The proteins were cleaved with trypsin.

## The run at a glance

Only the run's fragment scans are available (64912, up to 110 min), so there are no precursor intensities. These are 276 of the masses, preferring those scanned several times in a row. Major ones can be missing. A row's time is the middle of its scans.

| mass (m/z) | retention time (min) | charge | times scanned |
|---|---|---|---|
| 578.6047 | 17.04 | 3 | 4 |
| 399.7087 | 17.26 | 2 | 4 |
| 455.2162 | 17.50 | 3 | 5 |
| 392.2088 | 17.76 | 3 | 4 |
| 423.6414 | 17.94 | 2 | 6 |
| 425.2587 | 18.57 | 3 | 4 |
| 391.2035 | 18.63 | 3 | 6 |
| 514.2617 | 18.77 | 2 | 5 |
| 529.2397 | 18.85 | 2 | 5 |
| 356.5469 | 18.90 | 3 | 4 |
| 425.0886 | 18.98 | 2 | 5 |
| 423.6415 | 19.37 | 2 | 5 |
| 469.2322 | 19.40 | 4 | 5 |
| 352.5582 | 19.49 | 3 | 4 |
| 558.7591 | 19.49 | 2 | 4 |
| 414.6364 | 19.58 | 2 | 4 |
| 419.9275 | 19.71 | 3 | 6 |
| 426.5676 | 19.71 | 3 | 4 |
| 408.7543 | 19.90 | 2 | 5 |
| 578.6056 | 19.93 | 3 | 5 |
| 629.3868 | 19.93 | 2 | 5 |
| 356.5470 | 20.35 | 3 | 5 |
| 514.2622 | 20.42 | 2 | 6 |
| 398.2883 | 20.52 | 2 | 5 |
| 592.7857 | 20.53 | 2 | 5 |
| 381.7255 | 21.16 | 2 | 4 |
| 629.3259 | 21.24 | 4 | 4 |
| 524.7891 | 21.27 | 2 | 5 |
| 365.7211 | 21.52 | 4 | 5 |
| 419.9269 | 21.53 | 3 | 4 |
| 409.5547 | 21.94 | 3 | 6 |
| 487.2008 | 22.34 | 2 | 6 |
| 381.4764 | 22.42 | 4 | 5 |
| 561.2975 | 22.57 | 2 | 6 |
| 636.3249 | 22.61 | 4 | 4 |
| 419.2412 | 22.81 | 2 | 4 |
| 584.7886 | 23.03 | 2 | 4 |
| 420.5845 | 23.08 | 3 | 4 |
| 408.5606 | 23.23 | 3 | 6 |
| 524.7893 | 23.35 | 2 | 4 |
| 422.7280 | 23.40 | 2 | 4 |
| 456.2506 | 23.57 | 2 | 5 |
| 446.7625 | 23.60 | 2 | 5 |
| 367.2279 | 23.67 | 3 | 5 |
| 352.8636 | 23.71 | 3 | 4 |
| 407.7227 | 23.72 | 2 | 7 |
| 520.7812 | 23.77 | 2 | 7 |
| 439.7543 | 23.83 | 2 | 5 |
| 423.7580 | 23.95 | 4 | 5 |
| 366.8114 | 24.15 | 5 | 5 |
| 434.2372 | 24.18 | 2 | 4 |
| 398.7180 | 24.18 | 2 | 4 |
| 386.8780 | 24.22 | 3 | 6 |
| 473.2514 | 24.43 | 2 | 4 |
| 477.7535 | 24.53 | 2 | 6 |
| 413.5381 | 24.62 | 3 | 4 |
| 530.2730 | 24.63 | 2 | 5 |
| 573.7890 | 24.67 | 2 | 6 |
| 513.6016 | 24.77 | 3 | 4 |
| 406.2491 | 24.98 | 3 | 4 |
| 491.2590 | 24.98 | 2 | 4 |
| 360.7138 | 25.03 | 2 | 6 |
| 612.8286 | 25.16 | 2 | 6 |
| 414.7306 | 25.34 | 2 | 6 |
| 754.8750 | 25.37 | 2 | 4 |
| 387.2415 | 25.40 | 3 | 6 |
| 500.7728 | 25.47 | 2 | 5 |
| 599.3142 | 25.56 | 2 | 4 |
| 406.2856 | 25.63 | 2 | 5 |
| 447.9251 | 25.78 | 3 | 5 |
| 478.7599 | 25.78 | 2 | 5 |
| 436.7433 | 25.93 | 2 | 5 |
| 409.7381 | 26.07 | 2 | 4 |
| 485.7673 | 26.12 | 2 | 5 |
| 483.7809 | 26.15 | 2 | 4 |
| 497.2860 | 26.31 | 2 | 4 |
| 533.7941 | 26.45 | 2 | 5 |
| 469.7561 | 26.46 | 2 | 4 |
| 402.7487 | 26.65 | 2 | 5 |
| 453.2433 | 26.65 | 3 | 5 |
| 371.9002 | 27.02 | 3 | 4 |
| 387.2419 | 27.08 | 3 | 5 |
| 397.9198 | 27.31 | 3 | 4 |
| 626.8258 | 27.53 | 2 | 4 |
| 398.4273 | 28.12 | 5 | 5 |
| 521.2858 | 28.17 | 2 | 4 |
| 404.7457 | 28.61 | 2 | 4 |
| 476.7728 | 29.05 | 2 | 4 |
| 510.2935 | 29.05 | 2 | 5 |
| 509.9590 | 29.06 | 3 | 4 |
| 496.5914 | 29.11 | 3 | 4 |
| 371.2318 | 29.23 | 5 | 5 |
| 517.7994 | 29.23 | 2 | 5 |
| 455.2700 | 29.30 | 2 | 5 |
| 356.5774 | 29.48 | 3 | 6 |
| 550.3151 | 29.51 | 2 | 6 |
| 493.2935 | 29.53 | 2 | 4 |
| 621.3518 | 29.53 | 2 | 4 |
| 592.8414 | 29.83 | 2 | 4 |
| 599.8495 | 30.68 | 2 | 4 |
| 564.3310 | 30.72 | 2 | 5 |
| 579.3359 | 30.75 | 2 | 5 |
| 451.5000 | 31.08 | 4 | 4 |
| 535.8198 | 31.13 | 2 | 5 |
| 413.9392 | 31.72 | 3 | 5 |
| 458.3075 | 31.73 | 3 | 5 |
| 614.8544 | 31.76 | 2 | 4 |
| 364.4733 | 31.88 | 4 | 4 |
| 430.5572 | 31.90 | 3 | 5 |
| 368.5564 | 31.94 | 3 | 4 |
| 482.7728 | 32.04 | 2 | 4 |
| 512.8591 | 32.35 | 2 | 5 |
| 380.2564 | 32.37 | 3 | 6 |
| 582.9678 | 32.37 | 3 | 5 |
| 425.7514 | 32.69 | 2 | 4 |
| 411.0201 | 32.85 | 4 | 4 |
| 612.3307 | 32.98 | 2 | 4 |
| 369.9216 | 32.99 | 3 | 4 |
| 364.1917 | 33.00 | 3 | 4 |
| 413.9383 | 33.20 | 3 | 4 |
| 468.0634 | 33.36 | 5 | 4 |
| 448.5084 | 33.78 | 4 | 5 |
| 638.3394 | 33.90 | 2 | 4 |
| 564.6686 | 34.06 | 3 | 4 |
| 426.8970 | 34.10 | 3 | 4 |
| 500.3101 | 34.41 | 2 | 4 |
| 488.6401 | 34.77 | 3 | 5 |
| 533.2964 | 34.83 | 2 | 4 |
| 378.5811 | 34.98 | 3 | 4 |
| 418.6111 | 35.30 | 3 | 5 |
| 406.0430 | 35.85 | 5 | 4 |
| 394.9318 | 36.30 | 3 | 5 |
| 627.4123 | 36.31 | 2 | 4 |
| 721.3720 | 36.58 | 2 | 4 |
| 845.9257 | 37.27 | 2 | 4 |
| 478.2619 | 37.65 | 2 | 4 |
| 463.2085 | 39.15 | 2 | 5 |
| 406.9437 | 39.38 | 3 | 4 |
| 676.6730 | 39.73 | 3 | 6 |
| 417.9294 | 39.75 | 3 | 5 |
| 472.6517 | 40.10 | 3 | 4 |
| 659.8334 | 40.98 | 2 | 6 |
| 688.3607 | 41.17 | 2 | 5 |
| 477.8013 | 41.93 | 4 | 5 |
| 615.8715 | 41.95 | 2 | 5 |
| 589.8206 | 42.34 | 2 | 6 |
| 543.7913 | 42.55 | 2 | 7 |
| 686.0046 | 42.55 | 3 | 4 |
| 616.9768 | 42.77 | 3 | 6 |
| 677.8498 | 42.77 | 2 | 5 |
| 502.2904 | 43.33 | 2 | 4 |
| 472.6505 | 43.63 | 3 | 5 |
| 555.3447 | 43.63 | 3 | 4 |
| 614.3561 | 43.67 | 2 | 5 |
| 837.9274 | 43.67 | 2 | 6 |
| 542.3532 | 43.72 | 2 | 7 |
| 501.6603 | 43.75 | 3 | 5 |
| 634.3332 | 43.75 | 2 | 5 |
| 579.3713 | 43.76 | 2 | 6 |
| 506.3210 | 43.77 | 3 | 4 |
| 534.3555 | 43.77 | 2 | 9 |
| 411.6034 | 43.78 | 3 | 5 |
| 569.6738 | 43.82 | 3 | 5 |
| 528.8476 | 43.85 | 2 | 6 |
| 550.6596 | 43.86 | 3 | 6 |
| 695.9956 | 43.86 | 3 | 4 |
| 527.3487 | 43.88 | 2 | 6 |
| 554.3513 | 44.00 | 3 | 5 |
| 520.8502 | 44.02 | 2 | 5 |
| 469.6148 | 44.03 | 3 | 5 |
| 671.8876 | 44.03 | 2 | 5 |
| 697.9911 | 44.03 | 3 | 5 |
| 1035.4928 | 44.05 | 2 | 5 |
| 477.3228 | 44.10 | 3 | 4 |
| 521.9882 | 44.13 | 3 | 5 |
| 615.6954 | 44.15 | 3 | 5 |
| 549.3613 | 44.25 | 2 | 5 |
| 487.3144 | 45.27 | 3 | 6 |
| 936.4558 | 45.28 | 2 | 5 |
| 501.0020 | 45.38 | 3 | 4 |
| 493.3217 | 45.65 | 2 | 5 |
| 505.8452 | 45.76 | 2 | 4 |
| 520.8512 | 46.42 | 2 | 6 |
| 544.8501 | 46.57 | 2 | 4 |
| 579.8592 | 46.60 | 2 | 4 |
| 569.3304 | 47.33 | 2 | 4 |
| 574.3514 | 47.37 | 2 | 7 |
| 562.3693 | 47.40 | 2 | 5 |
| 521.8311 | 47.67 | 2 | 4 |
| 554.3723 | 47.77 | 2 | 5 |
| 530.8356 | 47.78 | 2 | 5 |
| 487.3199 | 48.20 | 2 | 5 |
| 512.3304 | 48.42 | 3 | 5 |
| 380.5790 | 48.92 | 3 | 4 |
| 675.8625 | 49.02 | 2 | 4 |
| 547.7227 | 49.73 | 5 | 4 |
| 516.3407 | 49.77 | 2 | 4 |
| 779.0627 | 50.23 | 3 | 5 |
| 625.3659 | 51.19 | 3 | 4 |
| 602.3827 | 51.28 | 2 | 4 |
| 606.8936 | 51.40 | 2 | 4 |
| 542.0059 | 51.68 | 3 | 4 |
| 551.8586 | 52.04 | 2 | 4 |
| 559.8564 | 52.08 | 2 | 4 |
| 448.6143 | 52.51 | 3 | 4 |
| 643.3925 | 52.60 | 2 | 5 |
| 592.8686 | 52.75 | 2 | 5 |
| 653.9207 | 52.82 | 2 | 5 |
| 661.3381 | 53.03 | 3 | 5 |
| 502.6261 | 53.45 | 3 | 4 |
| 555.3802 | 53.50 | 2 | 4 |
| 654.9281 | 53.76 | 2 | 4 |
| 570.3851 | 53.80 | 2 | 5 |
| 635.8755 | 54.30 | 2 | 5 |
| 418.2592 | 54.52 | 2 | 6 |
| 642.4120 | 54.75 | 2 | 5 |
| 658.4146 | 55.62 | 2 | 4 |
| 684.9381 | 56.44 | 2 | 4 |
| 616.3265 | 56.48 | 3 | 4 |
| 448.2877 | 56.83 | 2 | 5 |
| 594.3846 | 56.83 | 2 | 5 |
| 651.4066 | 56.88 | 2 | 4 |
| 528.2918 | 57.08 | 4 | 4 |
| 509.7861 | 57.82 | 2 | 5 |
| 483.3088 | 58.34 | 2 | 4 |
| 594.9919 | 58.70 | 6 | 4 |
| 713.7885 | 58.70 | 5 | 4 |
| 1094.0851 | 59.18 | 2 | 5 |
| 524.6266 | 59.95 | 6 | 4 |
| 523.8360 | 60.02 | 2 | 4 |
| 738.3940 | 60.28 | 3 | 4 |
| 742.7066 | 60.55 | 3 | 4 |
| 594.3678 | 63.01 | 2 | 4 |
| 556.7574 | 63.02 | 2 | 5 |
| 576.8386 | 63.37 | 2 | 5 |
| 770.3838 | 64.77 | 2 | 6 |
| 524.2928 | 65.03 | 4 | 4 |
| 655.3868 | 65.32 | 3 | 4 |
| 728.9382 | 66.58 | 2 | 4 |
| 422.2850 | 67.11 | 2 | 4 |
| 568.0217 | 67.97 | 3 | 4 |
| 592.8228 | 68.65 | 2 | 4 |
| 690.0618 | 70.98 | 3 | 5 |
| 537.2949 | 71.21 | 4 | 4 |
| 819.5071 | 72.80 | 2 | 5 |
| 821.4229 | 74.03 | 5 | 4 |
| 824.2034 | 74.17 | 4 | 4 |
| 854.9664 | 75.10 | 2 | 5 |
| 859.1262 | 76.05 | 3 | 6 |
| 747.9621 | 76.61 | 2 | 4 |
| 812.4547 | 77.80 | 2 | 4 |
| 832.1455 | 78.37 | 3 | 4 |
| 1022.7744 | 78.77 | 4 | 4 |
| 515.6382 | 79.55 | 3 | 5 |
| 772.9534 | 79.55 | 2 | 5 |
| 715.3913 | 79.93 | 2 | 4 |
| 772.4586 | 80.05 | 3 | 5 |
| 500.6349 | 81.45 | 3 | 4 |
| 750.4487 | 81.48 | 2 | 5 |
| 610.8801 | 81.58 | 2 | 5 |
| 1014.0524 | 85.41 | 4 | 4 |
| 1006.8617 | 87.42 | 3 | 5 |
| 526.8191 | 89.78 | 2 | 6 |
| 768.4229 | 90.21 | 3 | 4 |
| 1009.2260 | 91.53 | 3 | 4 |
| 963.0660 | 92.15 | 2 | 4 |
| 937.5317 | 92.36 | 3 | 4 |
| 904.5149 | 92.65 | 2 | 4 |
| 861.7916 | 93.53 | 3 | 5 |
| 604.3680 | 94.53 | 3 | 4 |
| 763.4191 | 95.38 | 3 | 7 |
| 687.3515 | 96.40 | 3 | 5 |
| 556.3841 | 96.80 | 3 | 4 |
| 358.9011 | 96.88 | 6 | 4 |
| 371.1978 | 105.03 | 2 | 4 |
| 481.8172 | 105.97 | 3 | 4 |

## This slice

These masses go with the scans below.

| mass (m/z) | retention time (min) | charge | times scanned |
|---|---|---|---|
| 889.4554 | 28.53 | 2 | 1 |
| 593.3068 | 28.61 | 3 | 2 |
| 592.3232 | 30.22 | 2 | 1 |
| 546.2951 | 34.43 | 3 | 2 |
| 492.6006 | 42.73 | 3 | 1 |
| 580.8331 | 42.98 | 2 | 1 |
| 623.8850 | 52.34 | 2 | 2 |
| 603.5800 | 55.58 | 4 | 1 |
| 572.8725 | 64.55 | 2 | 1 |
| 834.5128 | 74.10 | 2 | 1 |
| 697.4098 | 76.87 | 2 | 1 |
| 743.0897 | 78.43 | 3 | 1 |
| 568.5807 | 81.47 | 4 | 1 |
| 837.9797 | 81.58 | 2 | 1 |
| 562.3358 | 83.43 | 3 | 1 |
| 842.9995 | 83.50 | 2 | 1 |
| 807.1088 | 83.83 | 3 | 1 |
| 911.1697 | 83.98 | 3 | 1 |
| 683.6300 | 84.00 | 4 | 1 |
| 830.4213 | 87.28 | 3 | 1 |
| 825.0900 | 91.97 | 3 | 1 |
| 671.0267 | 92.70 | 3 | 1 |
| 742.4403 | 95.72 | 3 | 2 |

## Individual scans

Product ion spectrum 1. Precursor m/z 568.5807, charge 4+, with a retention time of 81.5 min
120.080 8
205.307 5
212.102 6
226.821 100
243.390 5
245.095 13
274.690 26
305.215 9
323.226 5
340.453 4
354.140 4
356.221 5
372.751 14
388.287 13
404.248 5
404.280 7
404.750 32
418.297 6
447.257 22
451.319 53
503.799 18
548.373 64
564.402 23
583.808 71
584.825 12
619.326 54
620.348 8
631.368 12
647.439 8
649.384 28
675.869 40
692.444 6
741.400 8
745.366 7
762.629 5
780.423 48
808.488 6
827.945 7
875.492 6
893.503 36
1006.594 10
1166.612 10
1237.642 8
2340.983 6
Matched peaks: 120.08: imm F; 245.10: internal-PM[Oxidation]; 305.22: cleaved tag; 356.22: y3²⁺; 404.75: b4²⁺; 451.32: y1; 564.40: y2; 583.81: b8²⁺; 619.33: b9²⁺; 647.44: y3-CH4SO; 675.87: b10²⁺; 780.42: y12-NH3²⁺; 808.49: b4; 1166.61: b8; 1237.64: b9
Possible sequences:
1. [TMTpro]-RFSLEGGDALIPM[Oxidation]LK[TMTpro], near certain, 99%

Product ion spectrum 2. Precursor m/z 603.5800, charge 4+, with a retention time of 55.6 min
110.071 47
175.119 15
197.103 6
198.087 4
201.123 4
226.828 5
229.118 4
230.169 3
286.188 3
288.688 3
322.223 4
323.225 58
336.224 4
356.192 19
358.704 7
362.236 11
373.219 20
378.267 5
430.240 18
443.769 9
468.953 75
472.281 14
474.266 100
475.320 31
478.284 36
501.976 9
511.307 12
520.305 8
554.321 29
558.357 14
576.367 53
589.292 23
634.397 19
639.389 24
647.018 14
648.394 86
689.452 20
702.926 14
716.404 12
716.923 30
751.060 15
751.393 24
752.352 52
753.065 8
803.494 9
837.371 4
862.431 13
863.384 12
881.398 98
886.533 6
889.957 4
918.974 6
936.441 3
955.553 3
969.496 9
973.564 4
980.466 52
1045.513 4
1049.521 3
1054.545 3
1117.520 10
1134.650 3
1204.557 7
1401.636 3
Matched peaks: no ion series assigned
Possible sequences: none found

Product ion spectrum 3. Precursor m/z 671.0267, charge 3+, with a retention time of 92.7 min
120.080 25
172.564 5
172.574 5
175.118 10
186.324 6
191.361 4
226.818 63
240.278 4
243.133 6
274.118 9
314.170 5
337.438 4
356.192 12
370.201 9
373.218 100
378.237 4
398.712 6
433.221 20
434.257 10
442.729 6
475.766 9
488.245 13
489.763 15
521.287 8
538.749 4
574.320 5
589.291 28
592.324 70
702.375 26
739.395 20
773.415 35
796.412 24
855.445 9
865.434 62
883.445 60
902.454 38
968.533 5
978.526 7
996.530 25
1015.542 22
Matched peaks: 120.08: imm F; 175.12: y1; 243.13: internal-LE; 314.17: internal-LEA; 356.19: y3-NH3; 373.22: y3; 434.26: b1; 442.73: y8-H2O²⁺; 488.25: y4; 521.29: b2; 574.32: b3-H2O; 589.29: y5; 592.32: b3; 702.38: y6; 739.40: b4; 773.42: y7; 796.41: b5; 855.45: a6; 865.43: b6-H2O; 883.45: b6; 902.45: y8; 968.53: a7; 978.53: b7-H2O; 996.53: b7; 1015.54: y9
Possible sequences:
1. [TMTpro]-ESAFGSLLEAITDPTR, near certain, 99%

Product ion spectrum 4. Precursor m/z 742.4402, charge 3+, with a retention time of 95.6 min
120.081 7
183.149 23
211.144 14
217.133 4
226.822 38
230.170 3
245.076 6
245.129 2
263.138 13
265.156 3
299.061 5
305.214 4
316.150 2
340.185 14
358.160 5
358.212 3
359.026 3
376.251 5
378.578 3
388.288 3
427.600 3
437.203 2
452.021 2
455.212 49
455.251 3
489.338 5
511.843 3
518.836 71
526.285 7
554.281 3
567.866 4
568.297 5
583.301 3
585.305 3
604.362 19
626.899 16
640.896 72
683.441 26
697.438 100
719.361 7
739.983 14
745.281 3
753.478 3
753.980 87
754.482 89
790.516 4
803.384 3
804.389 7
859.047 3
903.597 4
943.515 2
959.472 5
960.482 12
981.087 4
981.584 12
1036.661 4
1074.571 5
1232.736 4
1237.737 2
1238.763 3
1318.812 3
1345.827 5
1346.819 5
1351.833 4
Matched peaks: 120.08: imm F; 183.15: internal-LP-CO; 211.14: internal-LP; 217.13: internal-PF-CO; 245.08: internal-ED; 245.13: internal-PF; 265.16: y2; 305.21: cleaved tag; 340.19: internal-PIE; 358.16: internal-IED; 358.21: internal-PFL; 376.25: b1; 455.21: internal-PIED; 489.34: b2; 518.84: b4²⁺; 554.28: internal-PIEDV; 604.36: b3; 640.90: b6²⁺; 697.44: b7²⁺; 719.36: y6; 753.98: b8²⁺; 754.48: b8²⁺ 13C; 790.52: internal-K[TMTpro]PFL; 859.05: b10²⁺; 981.09: b12²⁺; 1036.66: b4
Possible sequences:
1. [TMTpro]-AIDK[TMTpro]PFLLPIEDVF, near certain, 99%

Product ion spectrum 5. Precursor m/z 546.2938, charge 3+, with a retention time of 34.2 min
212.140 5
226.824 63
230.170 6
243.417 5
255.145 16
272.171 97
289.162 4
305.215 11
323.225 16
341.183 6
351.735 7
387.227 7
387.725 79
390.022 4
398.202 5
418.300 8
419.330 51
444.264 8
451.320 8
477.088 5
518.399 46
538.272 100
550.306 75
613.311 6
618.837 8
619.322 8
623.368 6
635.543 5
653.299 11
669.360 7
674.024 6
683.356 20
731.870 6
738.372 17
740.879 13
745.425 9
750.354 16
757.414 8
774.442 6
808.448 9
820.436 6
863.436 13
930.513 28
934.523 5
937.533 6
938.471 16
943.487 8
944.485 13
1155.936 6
Matched peaks: 255.15: y2-NH3; 272.17: y2; 305.22: cleaved tag; 387.73: b4²⁺; 444.26: b5²⁺; 538.27: y4; 550.31: b7²⁺; 618.84: b8²⁺; 653.30: y5; 683.36: b9²⁺; 750.35: y6; 757.41: b4-NH3; 774.44: b4; 863.44: y7
Possible sequences:
1. [TMTpro]-TRPDLPN[Deamidated]HEPR, near certain, 98%

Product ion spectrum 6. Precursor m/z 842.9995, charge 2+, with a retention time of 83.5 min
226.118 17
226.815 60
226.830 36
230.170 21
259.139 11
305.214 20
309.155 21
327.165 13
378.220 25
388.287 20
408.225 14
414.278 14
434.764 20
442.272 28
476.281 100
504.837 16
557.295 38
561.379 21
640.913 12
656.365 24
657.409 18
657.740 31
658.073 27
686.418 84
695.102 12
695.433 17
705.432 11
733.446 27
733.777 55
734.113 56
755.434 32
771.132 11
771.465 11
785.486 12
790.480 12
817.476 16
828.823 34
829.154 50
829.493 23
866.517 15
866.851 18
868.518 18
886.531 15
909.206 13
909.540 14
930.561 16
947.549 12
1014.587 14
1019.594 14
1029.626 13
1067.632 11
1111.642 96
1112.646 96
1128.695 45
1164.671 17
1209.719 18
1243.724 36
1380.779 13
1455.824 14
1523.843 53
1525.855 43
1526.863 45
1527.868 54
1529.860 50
Matched peaks: 259.14: y2-NH3; 305.21: cleaved tag; 414.28: a1; 442.27: b1; 476.28: y4; 557.30: b2; 656.37: b3; 755.43: b4; 817.48: y7; 868.52: b5; 930.56: y8; 1029.63: y9; 1128.70: y10; 1209.72: b8; 1243.72: y11
Possible sequences:
1. [TMTpro]-HDVVILLDSITR, near certain, 99%

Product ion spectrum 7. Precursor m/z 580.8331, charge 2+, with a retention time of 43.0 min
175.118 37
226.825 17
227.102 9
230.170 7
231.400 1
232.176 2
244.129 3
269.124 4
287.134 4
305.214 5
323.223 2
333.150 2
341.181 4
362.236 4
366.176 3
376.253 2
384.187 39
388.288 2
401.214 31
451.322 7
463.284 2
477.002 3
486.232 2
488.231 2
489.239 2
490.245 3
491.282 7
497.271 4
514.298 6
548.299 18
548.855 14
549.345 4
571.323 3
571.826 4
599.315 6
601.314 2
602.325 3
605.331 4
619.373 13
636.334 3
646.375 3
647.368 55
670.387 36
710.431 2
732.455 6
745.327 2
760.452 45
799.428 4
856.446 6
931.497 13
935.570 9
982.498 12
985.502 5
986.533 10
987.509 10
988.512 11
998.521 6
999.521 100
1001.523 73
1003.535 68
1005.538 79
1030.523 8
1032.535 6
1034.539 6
Matched peaks: 175.12: y1; 287.13: y2-NH3; 305.21: cleaved tag; 362.24: b1; 384.19: y3-NH3; 401.21: y3; 463.28: a2; 491.28: b2; 497.27: y4-NH3; 514.30: y4; 548.30: b3; 571.83: precursor-H2O²⁺; 619.37: a4; 647.37: b4; 670.39: y6; 732.46: a5; 760.45: b5; 799.43: y7
Possible sequences:
1. [TMTpro]-GEGVIPER, near certain, 99%

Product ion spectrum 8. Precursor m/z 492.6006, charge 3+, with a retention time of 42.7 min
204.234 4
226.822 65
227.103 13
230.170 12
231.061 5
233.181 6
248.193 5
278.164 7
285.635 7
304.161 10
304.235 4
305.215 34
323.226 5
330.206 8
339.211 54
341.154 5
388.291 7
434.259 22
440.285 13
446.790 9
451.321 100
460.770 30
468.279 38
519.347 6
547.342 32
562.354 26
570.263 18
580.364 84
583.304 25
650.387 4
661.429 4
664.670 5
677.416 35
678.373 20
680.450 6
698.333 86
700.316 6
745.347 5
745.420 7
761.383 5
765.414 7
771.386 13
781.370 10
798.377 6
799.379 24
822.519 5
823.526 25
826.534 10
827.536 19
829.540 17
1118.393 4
Matched peaks: 227.10: internal-PE; 231.06: internal-N[Deamidated]D; 305.22: cleaved tag; 330.21: y3-H2O²⁺; 339.21: y3²⁺; 440.29: a1; 451.32: y1; 468.28: b1; 562.35: y2-H2O; 580.36: y2; 583.30: b2; 677.42: y3; 698.33: b3; 771.39: a4; 781.37: b4-H2O; 799.38: b4
Possible sequences:
1. [TMTpro]-YN[Deamidated]DTPEK[TMTpro], near certain, 99%

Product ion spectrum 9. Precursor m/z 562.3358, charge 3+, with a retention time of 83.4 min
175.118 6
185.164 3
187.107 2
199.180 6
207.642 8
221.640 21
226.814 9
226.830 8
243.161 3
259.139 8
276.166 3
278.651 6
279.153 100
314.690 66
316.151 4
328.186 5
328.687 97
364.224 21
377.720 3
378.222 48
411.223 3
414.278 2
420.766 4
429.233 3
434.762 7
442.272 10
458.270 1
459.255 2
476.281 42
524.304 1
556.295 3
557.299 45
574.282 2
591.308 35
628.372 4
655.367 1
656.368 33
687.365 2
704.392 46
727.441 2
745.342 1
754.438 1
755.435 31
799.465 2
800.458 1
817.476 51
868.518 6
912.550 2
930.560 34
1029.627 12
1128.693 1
Same neutral mass as scan 6, in a different charge state and at about the same time. Shared peaks include scan 6's b3, b4, b5, y4, y7, y8, y9 and y10.
Matched peaks: 175.12: y1; 221.64: b1²⁺; 259.14: y2-NH3; 276.17: y2; 279.15: b2²⁺; 316.15: internal-LDS; 328.69: b3²⁺; 378.22: b4²⁺; 414.28: a1; 429.23: internal-LLDS; 434.76: b5²⁺; 442.27: b1; 458.27: y4-H2O; 459.26: y4-NH3; 476.28: y4; 557.30: b2; 574.28: y5-NH3; 591.31: y5; 628.37: a3; 656.37: b3; 687.37: y6-NH3; 704.39: y6; 727.44: a4; 755.44: b4; 799.47: y7-H2O; 817.48: y7; 868.52: b5; 912.55: y8-H2O; 930.56: y8; 1029.63: y9; 1128.69: y10
Possible sequences:
1. [TMTpro]-HDVVILLDSITR, near certain, 99%

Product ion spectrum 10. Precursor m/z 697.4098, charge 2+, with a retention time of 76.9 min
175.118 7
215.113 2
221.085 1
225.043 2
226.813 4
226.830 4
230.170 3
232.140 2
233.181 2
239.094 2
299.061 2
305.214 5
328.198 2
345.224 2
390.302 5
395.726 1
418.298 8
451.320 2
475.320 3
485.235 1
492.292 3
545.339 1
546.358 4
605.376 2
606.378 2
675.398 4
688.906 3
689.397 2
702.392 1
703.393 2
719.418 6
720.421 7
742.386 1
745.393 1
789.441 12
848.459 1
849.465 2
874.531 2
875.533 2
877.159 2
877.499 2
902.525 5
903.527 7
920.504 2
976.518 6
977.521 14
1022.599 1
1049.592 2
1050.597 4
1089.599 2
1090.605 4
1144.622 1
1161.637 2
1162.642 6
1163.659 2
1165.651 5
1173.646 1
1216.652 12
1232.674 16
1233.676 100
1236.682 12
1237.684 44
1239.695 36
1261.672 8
Matched peaks: 175.12: y1; 215.11: y2-NH3; 232.14: y2; 305.21: cleaved tag; 328.20: y3-NH3; 345.22: y3; 390.30: a1; 418.30: b1; 475.32: b2; 492.29: y4; 546.36: b3; 605.38: y5; 675.40: b4; 702.39: y6-NH3; 719.42: y6; 789.44: b5; 848.46: y7; 874.53: a6; 875.53: a6 13C; 902.53: b6; 976.52: y9; 1049.59: b7
Possible sequences:
1. [TMTpro]-LGAENIFLGR, near certain, 99%

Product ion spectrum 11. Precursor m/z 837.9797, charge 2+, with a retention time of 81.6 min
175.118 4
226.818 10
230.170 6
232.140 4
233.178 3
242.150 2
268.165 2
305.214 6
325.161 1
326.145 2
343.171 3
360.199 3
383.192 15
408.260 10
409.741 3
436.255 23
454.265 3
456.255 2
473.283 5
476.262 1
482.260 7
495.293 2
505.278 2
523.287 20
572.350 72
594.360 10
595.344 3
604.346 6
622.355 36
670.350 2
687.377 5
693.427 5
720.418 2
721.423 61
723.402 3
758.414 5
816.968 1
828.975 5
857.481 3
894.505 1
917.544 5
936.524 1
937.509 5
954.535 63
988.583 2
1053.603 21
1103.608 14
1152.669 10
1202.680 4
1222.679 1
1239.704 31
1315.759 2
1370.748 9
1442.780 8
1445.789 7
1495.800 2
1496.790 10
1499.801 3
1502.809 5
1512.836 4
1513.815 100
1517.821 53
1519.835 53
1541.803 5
Matched peaks: 175.12: y1; 232.14: y2; 242.15: internal-LQ; 268.17: internal-PVA; 305.21: cleaved tag; 343.17: y3-NH3; 360.20: y3; 383.19: internal-PVAD; 408.26: a1; 436.26: b1; 456.26: y4-NH3; 473.28: y4; 482.26: internal-PVADV; 495.29: a2; 505.28: b2-H2O; 523.29: b2; 572.35: y5; 594.36: a3; 595.34: internal-PVADVL; 604.35: b3-H2O; 622.36: b3; 670.35: y6-NH3; 687.38: y6; 693.43: a4; 721.42: b4; 758.41: y7; 828.98: precursor-H2O²⁺; 857.48: y8; 917.54: b6; 936.52: y9-H2O; 937.51: y9-NH3; 954.54: y9; 988.58: b7; 1053.60: y10; 1103.61: b8; 1152.67: y11; 1202.68: b9; 1222.68: y12-NH3; 1239.70: y12; 1315.76: b10
Possible sequences:
1. [TMTpro]-MSVVPVADVLQGR, near certain, 99%

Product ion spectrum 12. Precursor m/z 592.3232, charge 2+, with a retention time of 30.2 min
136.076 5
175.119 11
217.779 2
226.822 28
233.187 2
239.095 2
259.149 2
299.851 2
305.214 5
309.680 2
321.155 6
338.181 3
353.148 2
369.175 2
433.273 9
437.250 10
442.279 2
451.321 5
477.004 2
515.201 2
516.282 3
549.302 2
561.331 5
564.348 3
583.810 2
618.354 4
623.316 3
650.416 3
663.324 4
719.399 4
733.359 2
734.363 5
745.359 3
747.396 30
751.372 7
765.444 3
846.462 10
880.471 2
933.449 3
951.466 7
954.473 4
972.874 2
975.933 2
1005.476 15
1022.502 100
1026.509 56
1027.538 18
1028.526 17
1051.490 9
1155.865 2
Matched peaks: 136.08: imm Y; 175.12: y1; 305.21: cleaved tag; 321.16: y2-NH3; 338.18: y2; 433.27: b1; 437.25: y3; 561.33: b2; 583.81: precursor-NH3²⁺; 618.35: b3; 623.32: y5; 719.40: a4; 733.36: y6-H2O; 747.40: b4; 751.37: y6; 846.46: b5
Possible sequences:
1. [TMTpro]-QQGEVYR, near certain, 99%

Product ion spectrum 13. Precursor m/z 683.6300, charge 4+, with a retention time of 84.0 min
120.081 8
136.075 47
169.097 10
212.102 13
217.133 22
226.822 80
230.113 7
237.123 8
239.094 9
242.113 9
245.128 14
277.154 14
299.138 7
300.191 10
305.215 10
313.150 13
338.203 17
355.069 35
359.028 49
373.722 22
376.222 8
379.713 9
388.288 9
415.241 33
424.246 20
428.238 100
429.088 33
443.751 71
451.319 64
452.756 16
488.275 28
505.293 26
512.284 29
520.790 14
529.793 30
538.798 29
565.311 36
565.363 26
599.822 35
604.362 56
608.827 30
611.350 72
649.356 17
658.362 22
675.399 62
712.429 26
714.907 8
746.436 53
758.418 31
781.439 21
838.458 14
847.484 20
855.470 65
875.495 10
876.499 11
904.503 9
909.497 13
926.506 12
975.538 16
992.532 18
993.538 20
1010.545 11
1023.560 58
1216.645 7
Matched peaks: 120.08: imm F; 136.08: imm Y; 169.10: internal-PA; 212.10: internal-ATG-H2O; 217.13: internal-PF-CO; 230.11: internal-ATG; 245.13: internal-PF; 277.15: internal-IY; 300.19: internal-SVI; 305.22: cleaved tag; 376.22: internal-VIY; 379.71: y3²⁺; 428.24: y4²⁺; 451.32: y1; 505.29: b2; 512.28: y6²⁺; 604.36: b3; 611.35: y2; 675.40: b4; 746.44: b5; 758.42: y3; 847.48: b6; 855.47: y4; 904.50: b7; 926.51: y5; 975.54: b8; 993.54: y16²⁺; 1023.56: y6; 1216.65: b11-H2O
Possible sequences:
1. [TMTpro]-EAVAATGATASVIYVPAPFC[Carbamidomethyl]K[TMTpro], near certain, 99%
Likely also present: [TMTpro]-YVDVGATYYFNK[TMTpro]/3 at m/z 683.37, with 565.36: y2; 712.43: y3; 781.44: b4; 838.46: b5; 875.50: y4; 909.50: b6; 1010.55: b7

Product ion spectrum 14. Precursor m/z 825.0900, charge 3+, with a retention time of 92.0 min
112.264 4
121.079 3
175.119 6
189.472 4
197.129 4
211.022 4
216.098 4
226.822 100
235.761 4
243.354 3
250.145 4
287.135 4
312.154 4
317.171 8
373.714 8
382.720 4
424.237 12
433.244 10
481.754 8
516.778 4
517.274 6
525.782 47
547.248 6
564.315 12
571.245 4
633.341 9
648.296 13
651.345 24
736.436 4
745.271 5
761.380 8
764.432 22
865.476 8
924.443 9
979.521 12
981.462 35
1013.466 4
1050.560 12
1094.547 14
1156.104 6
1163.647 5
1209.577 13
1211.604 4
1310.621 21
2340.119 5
Matched peaks: 175.12: y1; 216.10: internal-QS; 287.14: internal-TNA; 547.25: y4; 564.32: b2; 633.34: b3-H2O; 648.30: y5; 651.35: b3; 736.44: a4; 761.38: y6; 764.43: b4; 865.48: b5; 924.44: y7; 979.52: b6; 981.46: y8; 1050.56: b7; 1094.55: y9; 1163.65: b8; 1209.58: y10; 1310.62: y11
Possible sequences:
1. [TMTpro]-MQSITNALTDLGYLTQEDR, near certain, 99%

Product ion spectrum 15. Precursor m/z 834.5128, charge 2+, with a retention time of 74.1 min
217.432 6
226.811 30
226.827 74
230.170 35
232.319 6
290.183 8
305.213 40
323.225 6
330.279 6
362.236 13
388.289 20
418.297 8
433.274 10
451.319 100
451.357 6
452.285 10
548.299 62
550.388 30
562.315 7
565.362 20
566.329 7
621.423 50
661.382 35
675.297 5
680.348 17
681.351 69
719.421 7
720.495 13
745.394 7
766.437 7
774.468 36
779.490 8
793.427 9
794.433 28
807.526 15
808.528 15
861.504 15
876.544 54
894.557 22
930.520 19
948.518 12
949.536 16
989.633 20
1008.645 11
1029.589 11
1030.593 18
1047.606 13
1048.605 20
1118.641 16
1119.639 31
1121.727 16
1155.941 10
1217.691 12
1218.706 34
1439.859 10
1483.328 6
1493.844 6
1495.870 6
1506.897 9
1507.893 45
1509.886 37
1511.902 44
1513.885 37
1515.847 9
Matched peaks: 305.21: cleaved tag; 362.24: b1; 433.27: b2; 451.32: y1; 548.30: b3; 550.39: y2; 621.42: y3; 661.38: b4; 720.50: y4; 774.47: b5; 807.53: y5; 808.53: y5 13C; 861.50: b6; 876.54: y6-H2O; 894.56: y6; 930.52: b7-H2O; 989.63: y7-H2O; 1029.59: b8-H2O; 1047.61: b8; 1118.64: b9
Possible sequences:
1. [TMTpro]-GADILSSVAVK[TMTpro], near certain, 99%
Likely also present: [TMTpro]-FNDLPTLNK[TMTpro]/2 at m/z 835.49, with 565.36: y2; 566.33: b2; 681.35: b3; 779.49: y4; 794.43: b4; 1218.71: y8

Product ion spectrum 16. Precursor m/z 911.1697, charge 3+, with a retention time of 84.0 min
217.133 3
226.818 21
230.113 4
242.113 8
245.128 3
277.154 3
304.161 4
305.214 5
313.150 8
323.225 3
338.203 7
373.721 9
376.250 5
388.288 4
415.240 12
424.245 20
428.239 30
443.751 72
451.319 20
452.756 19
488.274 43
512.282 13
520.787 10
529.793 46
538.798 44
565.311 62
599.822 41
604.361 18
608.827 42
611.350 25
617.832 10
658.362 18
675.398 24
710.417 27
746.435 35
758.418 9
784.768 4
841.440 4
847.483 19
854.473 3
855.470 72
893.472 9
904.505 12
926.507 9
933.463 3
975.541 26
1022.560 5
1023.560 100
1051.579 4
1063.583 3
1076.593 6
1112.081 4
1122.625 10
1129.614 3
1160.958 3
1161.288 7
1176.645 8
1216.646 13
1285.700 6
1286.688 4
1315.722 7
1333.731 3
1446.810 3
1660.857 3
Same neutral mass as scan 13, at another charge and at about the same time. The peaks in common include that scan's y1, y2, y3, y4, y4²⁺, y5, y6 and y6²⁺.
Matched peaks: 217.13: internal-PF-CO; 230.11: internal-ATG; 245.13: internal-PF; 277.15: internal-IY; 305.21: cleaved tag; 428.24: y4²⁺; 451.32: y1; 512.28: y6²⁺; 604.36: b3; 611.35: y2; 675.40: b4; 746.44: b5; 758.42: y3; 847.48: b6; 855.47: y4; 904.51: b7; 926.51: y5; 975.54: b8; 1023.56: y6; 1076.59: b9; 1122.63: y7; 1129.61: b10-H2O; 1216.65: b11-H2O; 1285.70: y8; 1315.72: b12-H2O; 1333.73: b12; 1446.81: b13
Possible sequences:
1. [TMTpro]-EAVAATGATASVIYVPAPFC[Carbamidomethyl]K[TMTpro], near certain, 98%

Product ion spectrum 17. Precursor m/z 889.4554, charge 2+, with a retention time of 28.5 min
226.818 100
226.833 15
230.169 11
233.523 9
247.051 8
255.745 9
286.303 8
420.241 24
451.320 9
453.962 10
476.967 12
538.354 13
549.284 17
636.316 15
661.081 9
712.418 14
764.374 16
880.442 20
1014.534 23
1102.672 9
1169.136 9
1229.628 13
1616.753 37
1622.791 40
Matched peaks: 420.24: b1; 451.32: y1; 538.35: y2; 549.28: b2; 636.32: b3; 712.42: y4; 764.37: b4; 1014.53: y8; 1229.63: y10
Possible sequences:
1. [TMTpro]-DESQGGSTSSSK[TMTpro], near certain, 99%

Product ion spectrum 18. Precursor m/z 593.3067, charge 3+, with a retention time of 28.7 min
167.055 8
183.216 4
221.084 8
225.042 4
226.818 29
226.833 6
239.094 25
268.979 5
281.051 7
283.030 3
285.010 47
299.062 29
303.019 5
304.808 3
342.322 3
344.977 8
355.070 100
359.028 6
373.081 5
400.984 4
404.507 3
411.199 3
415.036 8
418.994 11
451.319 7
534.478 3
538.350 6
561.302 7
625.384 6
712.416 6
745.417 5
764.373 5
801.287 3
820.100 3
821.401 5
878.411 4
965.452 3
The same neutral mass as scan 17, at another charge and at about the same time. The peaks in common include that scan's b4, y1, y2 and y4.
Matched peaks: 451.32: y1; 538.35: y2; 625.38: y3; 712.42: y4; 764.37: b4; 821.40: b5; 878.41: b6; 965.45: b7
Possible sequences:
1. [TMTpro]-DESQGGSTSSSK[TMTpro], very likely, 90%

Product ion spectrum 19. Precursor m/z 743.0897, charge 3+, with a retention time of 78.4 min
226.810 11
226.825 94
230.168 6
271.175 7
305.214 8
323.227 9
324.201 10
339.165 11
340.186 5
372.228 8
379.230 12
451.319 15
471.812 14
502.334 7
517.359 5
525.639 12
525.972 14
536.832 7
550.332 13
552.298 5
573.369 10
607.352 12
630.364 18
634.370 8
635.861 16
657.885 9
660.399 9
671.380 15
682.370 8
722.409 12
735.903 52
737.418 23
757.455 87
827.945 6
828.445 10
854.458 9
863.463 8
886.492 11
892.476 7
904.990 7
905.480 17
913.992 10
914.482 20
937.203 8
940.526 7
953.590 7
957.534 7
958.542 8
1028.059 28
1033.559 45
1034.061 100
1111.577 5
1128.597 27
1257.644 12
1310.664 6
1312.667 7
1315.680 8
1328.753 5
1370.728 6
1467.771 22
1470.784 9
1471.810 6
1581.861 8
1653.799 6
Matched peaks: 271.18: y2-NH3; 305.21: cleaved tag; 324.20: b2²⁺; 340.19: internal-PIE; 372.23: b3-NH3²⁺; 379.23: y7²⁺; 502.33: y4; 550.33: b6²⁺; 573.37: y5; 607.35: b7²⁺; 630.36: b2-NH3; 635.86: b8²⁺; 660.40: y6; 671.38: b9²⁺; 735.90: b10²⁺; 737.42: precursor-NH3³⁺; 757.46: y7; 827.95: b12²⁺; 828.45: b12²⁺ 13C; 854.46: b13-H2O²⁺; 863.46: b13²⁺; 886.49: y8; 904.99: b14-H2O²⁺; 905.48: b14-NH3²⁺; 913.99: b14²⁺; 953.59: b5-NH3; 957.53: y9; 958.54: y9 13C; 1111.58: y11-NH3; 1128.60: y11; 1257.64: y12; 1370.73: y13; 1467.77: y14; 1470.78: b10
Possible sequences:
1. [TMTpro]-WRLPIENGAEPSATLIR, near certain, 99%

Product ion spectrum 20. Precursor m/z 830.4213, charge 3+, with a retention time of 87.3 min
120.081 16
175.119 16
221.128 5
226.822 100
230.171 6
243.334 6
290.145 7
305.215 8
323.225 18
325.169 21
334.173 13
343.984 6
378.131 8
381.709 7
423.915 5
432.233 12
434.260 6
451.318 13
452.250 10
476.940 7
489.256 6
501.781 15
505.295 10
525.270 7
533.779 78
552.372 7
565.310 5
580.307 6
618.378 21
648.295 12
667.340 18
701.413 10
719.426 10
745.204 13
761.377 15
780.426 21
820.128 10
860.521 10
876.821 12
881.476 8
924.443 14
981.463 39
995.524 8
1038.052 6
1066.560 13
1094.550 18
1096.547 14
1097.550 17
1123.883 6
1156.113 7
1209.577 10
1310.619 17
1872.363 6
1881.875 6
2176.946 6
Against scan 14, this peptide measures about 15.99 Da heavier. The peaks in common include scan 14's y1, y5, y6, y7, y8, y9, y10 and y11. Shifted by that mass: scan 14's b2 to 580.31, b3 to 667.34, b4 to 780.43, b5 to 881.48, b6 to 995.52.
Matched peaks: 175.12: y1; 290.15: y2; 305.22: cleaved tag; 334.17: internal-LGY; 452.25: b1; 580.31: b2; 648.30: y5; 667.34: b3; 761.38: y6; 780.43: b4; 881.48: b5; 924.44: y7; 981.46: y8; 995.52: b6; 1066.56: b7; 1094.55: y9; 1209.58: y10; 1310.62: y11
Possible sequences:
1. [TMTpro]-M[Oxidation]QSITNALTDLGYLTQEDR, near certain, 99%

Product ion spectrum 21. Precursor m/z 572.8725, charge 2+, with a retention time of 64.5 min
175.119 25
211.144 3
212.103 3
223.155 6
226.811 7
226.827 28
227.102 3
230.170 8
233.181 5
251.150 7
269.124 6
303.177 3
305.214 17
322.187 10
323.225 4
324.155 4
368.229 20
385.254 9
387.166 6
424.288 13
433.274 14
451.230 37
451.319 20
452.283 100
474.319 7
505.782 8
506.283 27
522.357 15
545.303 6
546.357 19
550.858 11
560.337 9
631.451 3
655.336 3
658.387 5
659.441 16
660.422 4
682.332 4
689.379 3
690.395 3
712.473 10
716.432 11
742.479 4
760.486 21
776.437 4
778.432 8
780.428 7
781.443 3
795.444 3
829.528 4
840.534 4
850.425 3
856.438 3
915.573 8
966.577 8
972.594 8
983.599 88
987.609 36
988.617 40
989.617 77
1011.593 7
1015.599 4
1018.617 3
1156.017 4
Matched peaks: 175.12: y1; 305.21: cleaved tag; 368.23: y3-NH3; 385.25: y3; 433.27: b1; 546.36: b2; 631.45: a3; 659.44: b3; 712.47: y6; 742.48: b4-H2O; 760.49: b4
Possible sequences:
1. [TMTpro]-QLLTPLR, very likely, 85%
2. another sequence or form, long shot, 15%

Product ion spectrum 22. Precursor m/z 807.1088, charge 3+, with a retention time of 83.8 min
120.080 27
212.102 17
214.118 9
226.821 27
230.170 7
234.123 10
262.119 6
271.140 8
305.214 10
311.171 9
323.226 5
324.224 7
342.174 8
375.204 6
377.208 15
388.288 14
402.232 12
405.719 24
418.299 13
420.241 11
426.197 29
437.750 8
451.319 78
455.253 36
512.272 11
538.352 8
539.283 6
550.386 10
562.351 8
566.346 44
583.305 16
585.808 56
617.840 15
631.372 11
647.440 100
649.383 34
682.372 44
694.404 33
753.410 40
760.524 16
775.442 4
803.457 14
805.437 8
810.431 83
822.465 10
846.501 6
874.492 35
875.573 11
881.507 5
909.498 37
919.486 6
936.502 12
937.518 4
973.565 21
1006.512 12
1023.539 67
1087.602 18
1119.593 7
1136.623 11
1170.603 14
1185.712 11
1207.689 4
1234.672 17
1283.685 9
Matched peaks: 120.08: imm F; 214.12: internal-VN; 234.12: internal-NF-CO; 262.12: internal-NF; 271.14: internal-GVN; 305.21: cleaved tag; 342.17: internal-AGVN; 375.20: internal-NFL; 420.24: b1; 451.32: y1; 512.27: y6²⁺; 566.35: y2; 583.31: b2; 682.37: b3; 694.40: y3; 753.41: b4; 810.43: b5; 822.47: y4; 881.51: a6; 909.50: b6; 919.49: y5-NH3; 936.50: y5; 1006.51: b7-NH3; 1023.54: b7; 1119.59: y7-NH3; 1136.62: y7; 1170.60: b8; 1283.69: b9
Possible sequences:
1. [TMTpro]-DYVAGVNFLLSNQQDK[TMTpro], near certain, 99%
Likely also present: [TMTpro]-IGSSPGAVNFPNVDLPVK[TMTpro]/3 at m/z 807.13, with 550.39: y2; 562.35: b3; 647.44: y3; 649.38: b4; 760.52: y4; 803.46: b6; 874.49: b7; 973.57: b8; 1087.60: b9; 1185.71: y8; 1234.67: b10

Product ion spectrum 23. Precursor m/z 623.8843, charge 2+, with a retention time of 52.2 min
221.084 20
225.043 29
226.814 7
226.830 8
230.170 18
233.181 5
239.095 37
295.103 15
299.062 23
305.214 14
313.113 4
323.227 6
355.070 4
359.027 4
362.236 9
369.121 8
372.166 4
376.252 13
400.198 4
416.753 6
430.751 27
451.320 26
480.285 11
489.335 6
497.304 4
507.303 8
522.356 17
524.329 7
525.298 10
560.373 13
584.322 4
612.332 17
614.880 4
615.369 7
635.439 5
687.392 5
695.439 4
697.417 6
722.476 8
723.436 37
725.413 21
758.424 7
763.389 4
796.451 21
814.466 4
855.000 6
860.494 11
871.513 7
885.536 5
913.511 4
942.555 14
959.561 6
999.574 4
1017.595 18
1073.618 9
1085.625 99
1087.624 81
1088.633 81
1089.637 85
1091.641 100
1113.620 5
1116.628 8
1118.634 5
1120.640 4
Matched peaks: 305.21: cleaved tag; 376.25: b1; 430.75: b5²⁺; 480.29: b6²⁺; 489.34: b2; 507.30: y4-NH3; 524.33: y4; 560.37: b3; 614.88: precursor-H2O²⁺; 615.37: precursor-NH3²⁺; 687.39: y5; 695.44: a4; 723.44: b4; 758.42: y6; 860.49: b5; 871.51: y7; 959.56: b6
Possible sequences:
1. [TMTpro]-AIAYHVLR, near certain, 99%

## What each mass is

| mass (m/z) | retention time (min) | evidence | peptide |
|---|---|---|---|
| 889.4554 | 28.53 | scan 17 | [TMTpro]-DESQGGSTSSSK[TMTpro] |
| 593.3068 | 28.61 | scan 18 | [TMTpro]-DESQGGSTSSSK[TMTpro] |
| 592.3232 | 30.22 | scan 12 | [TMTpro]-QQGEVYR |
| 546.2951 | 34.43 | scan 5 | [TMTpro]-TRPDLPN[Deamidated]HEPR |
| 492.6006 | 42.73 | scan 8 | [TMTpro]-YN[Deamidated]DTPEK[TMTpro] |
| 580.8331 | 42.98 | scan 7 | [TMTpro]-GEGVIPER |
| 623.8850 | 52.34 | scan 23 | [TMTpro]-AIAYHVLR |
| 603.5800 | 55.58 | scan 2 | unassigned |
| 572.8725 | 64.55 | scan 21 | [TMTpro]-QLLTPLR |
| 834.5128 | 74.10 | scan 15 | [TMTpro]-GADILSSVAVK[TMTpro] |
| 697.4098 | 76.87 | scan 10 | [TMTpro]-LGAENIFLGR |
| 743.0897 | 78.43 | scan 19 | [TMTpro]-WRLPIENGAEPSATLIR |
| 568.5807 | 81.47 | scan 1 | [TMTpro]-RFSLEGGDALIPM[Oxidation]LK[TMTpro] |
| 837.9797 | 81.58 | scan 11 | [TMTpro]-MSVVPVADVLQGR |
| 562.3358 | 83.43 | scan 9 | [TMTpro]-HDVVILLDSITR |
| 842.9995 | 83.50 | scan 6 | [TMTpro]-HDVVILLDSITR |
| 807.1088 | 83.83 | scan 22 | [TMTpro]-DYVAGVNFLLSNQQDK[TMTpro] |
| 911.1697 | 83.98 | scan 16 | [TMTpro]-EAVAATGATASVIYVPAPFC[Carbamidomethyl]K[TMTpro] |
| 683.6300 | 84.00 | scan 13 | [TMTpro]-EAVAATGATASVIYVPAPFC[Carbamidomethyl]K[TMTpro] |
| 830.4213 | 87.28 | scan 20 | [TMTpro]-M[Oxidation]QSITNALTDLGYLTQEDR |
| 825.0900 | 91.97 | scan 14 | [TMTpro]-MQSITNALTDLGYLTQEDR |
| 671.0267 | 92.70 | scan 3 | [TMTpro]-ESAFGSLLEAITDPTR |
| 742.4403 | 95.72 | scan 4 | [TMTpro]-AIDK[TMTpro]PFLLPIEDVF |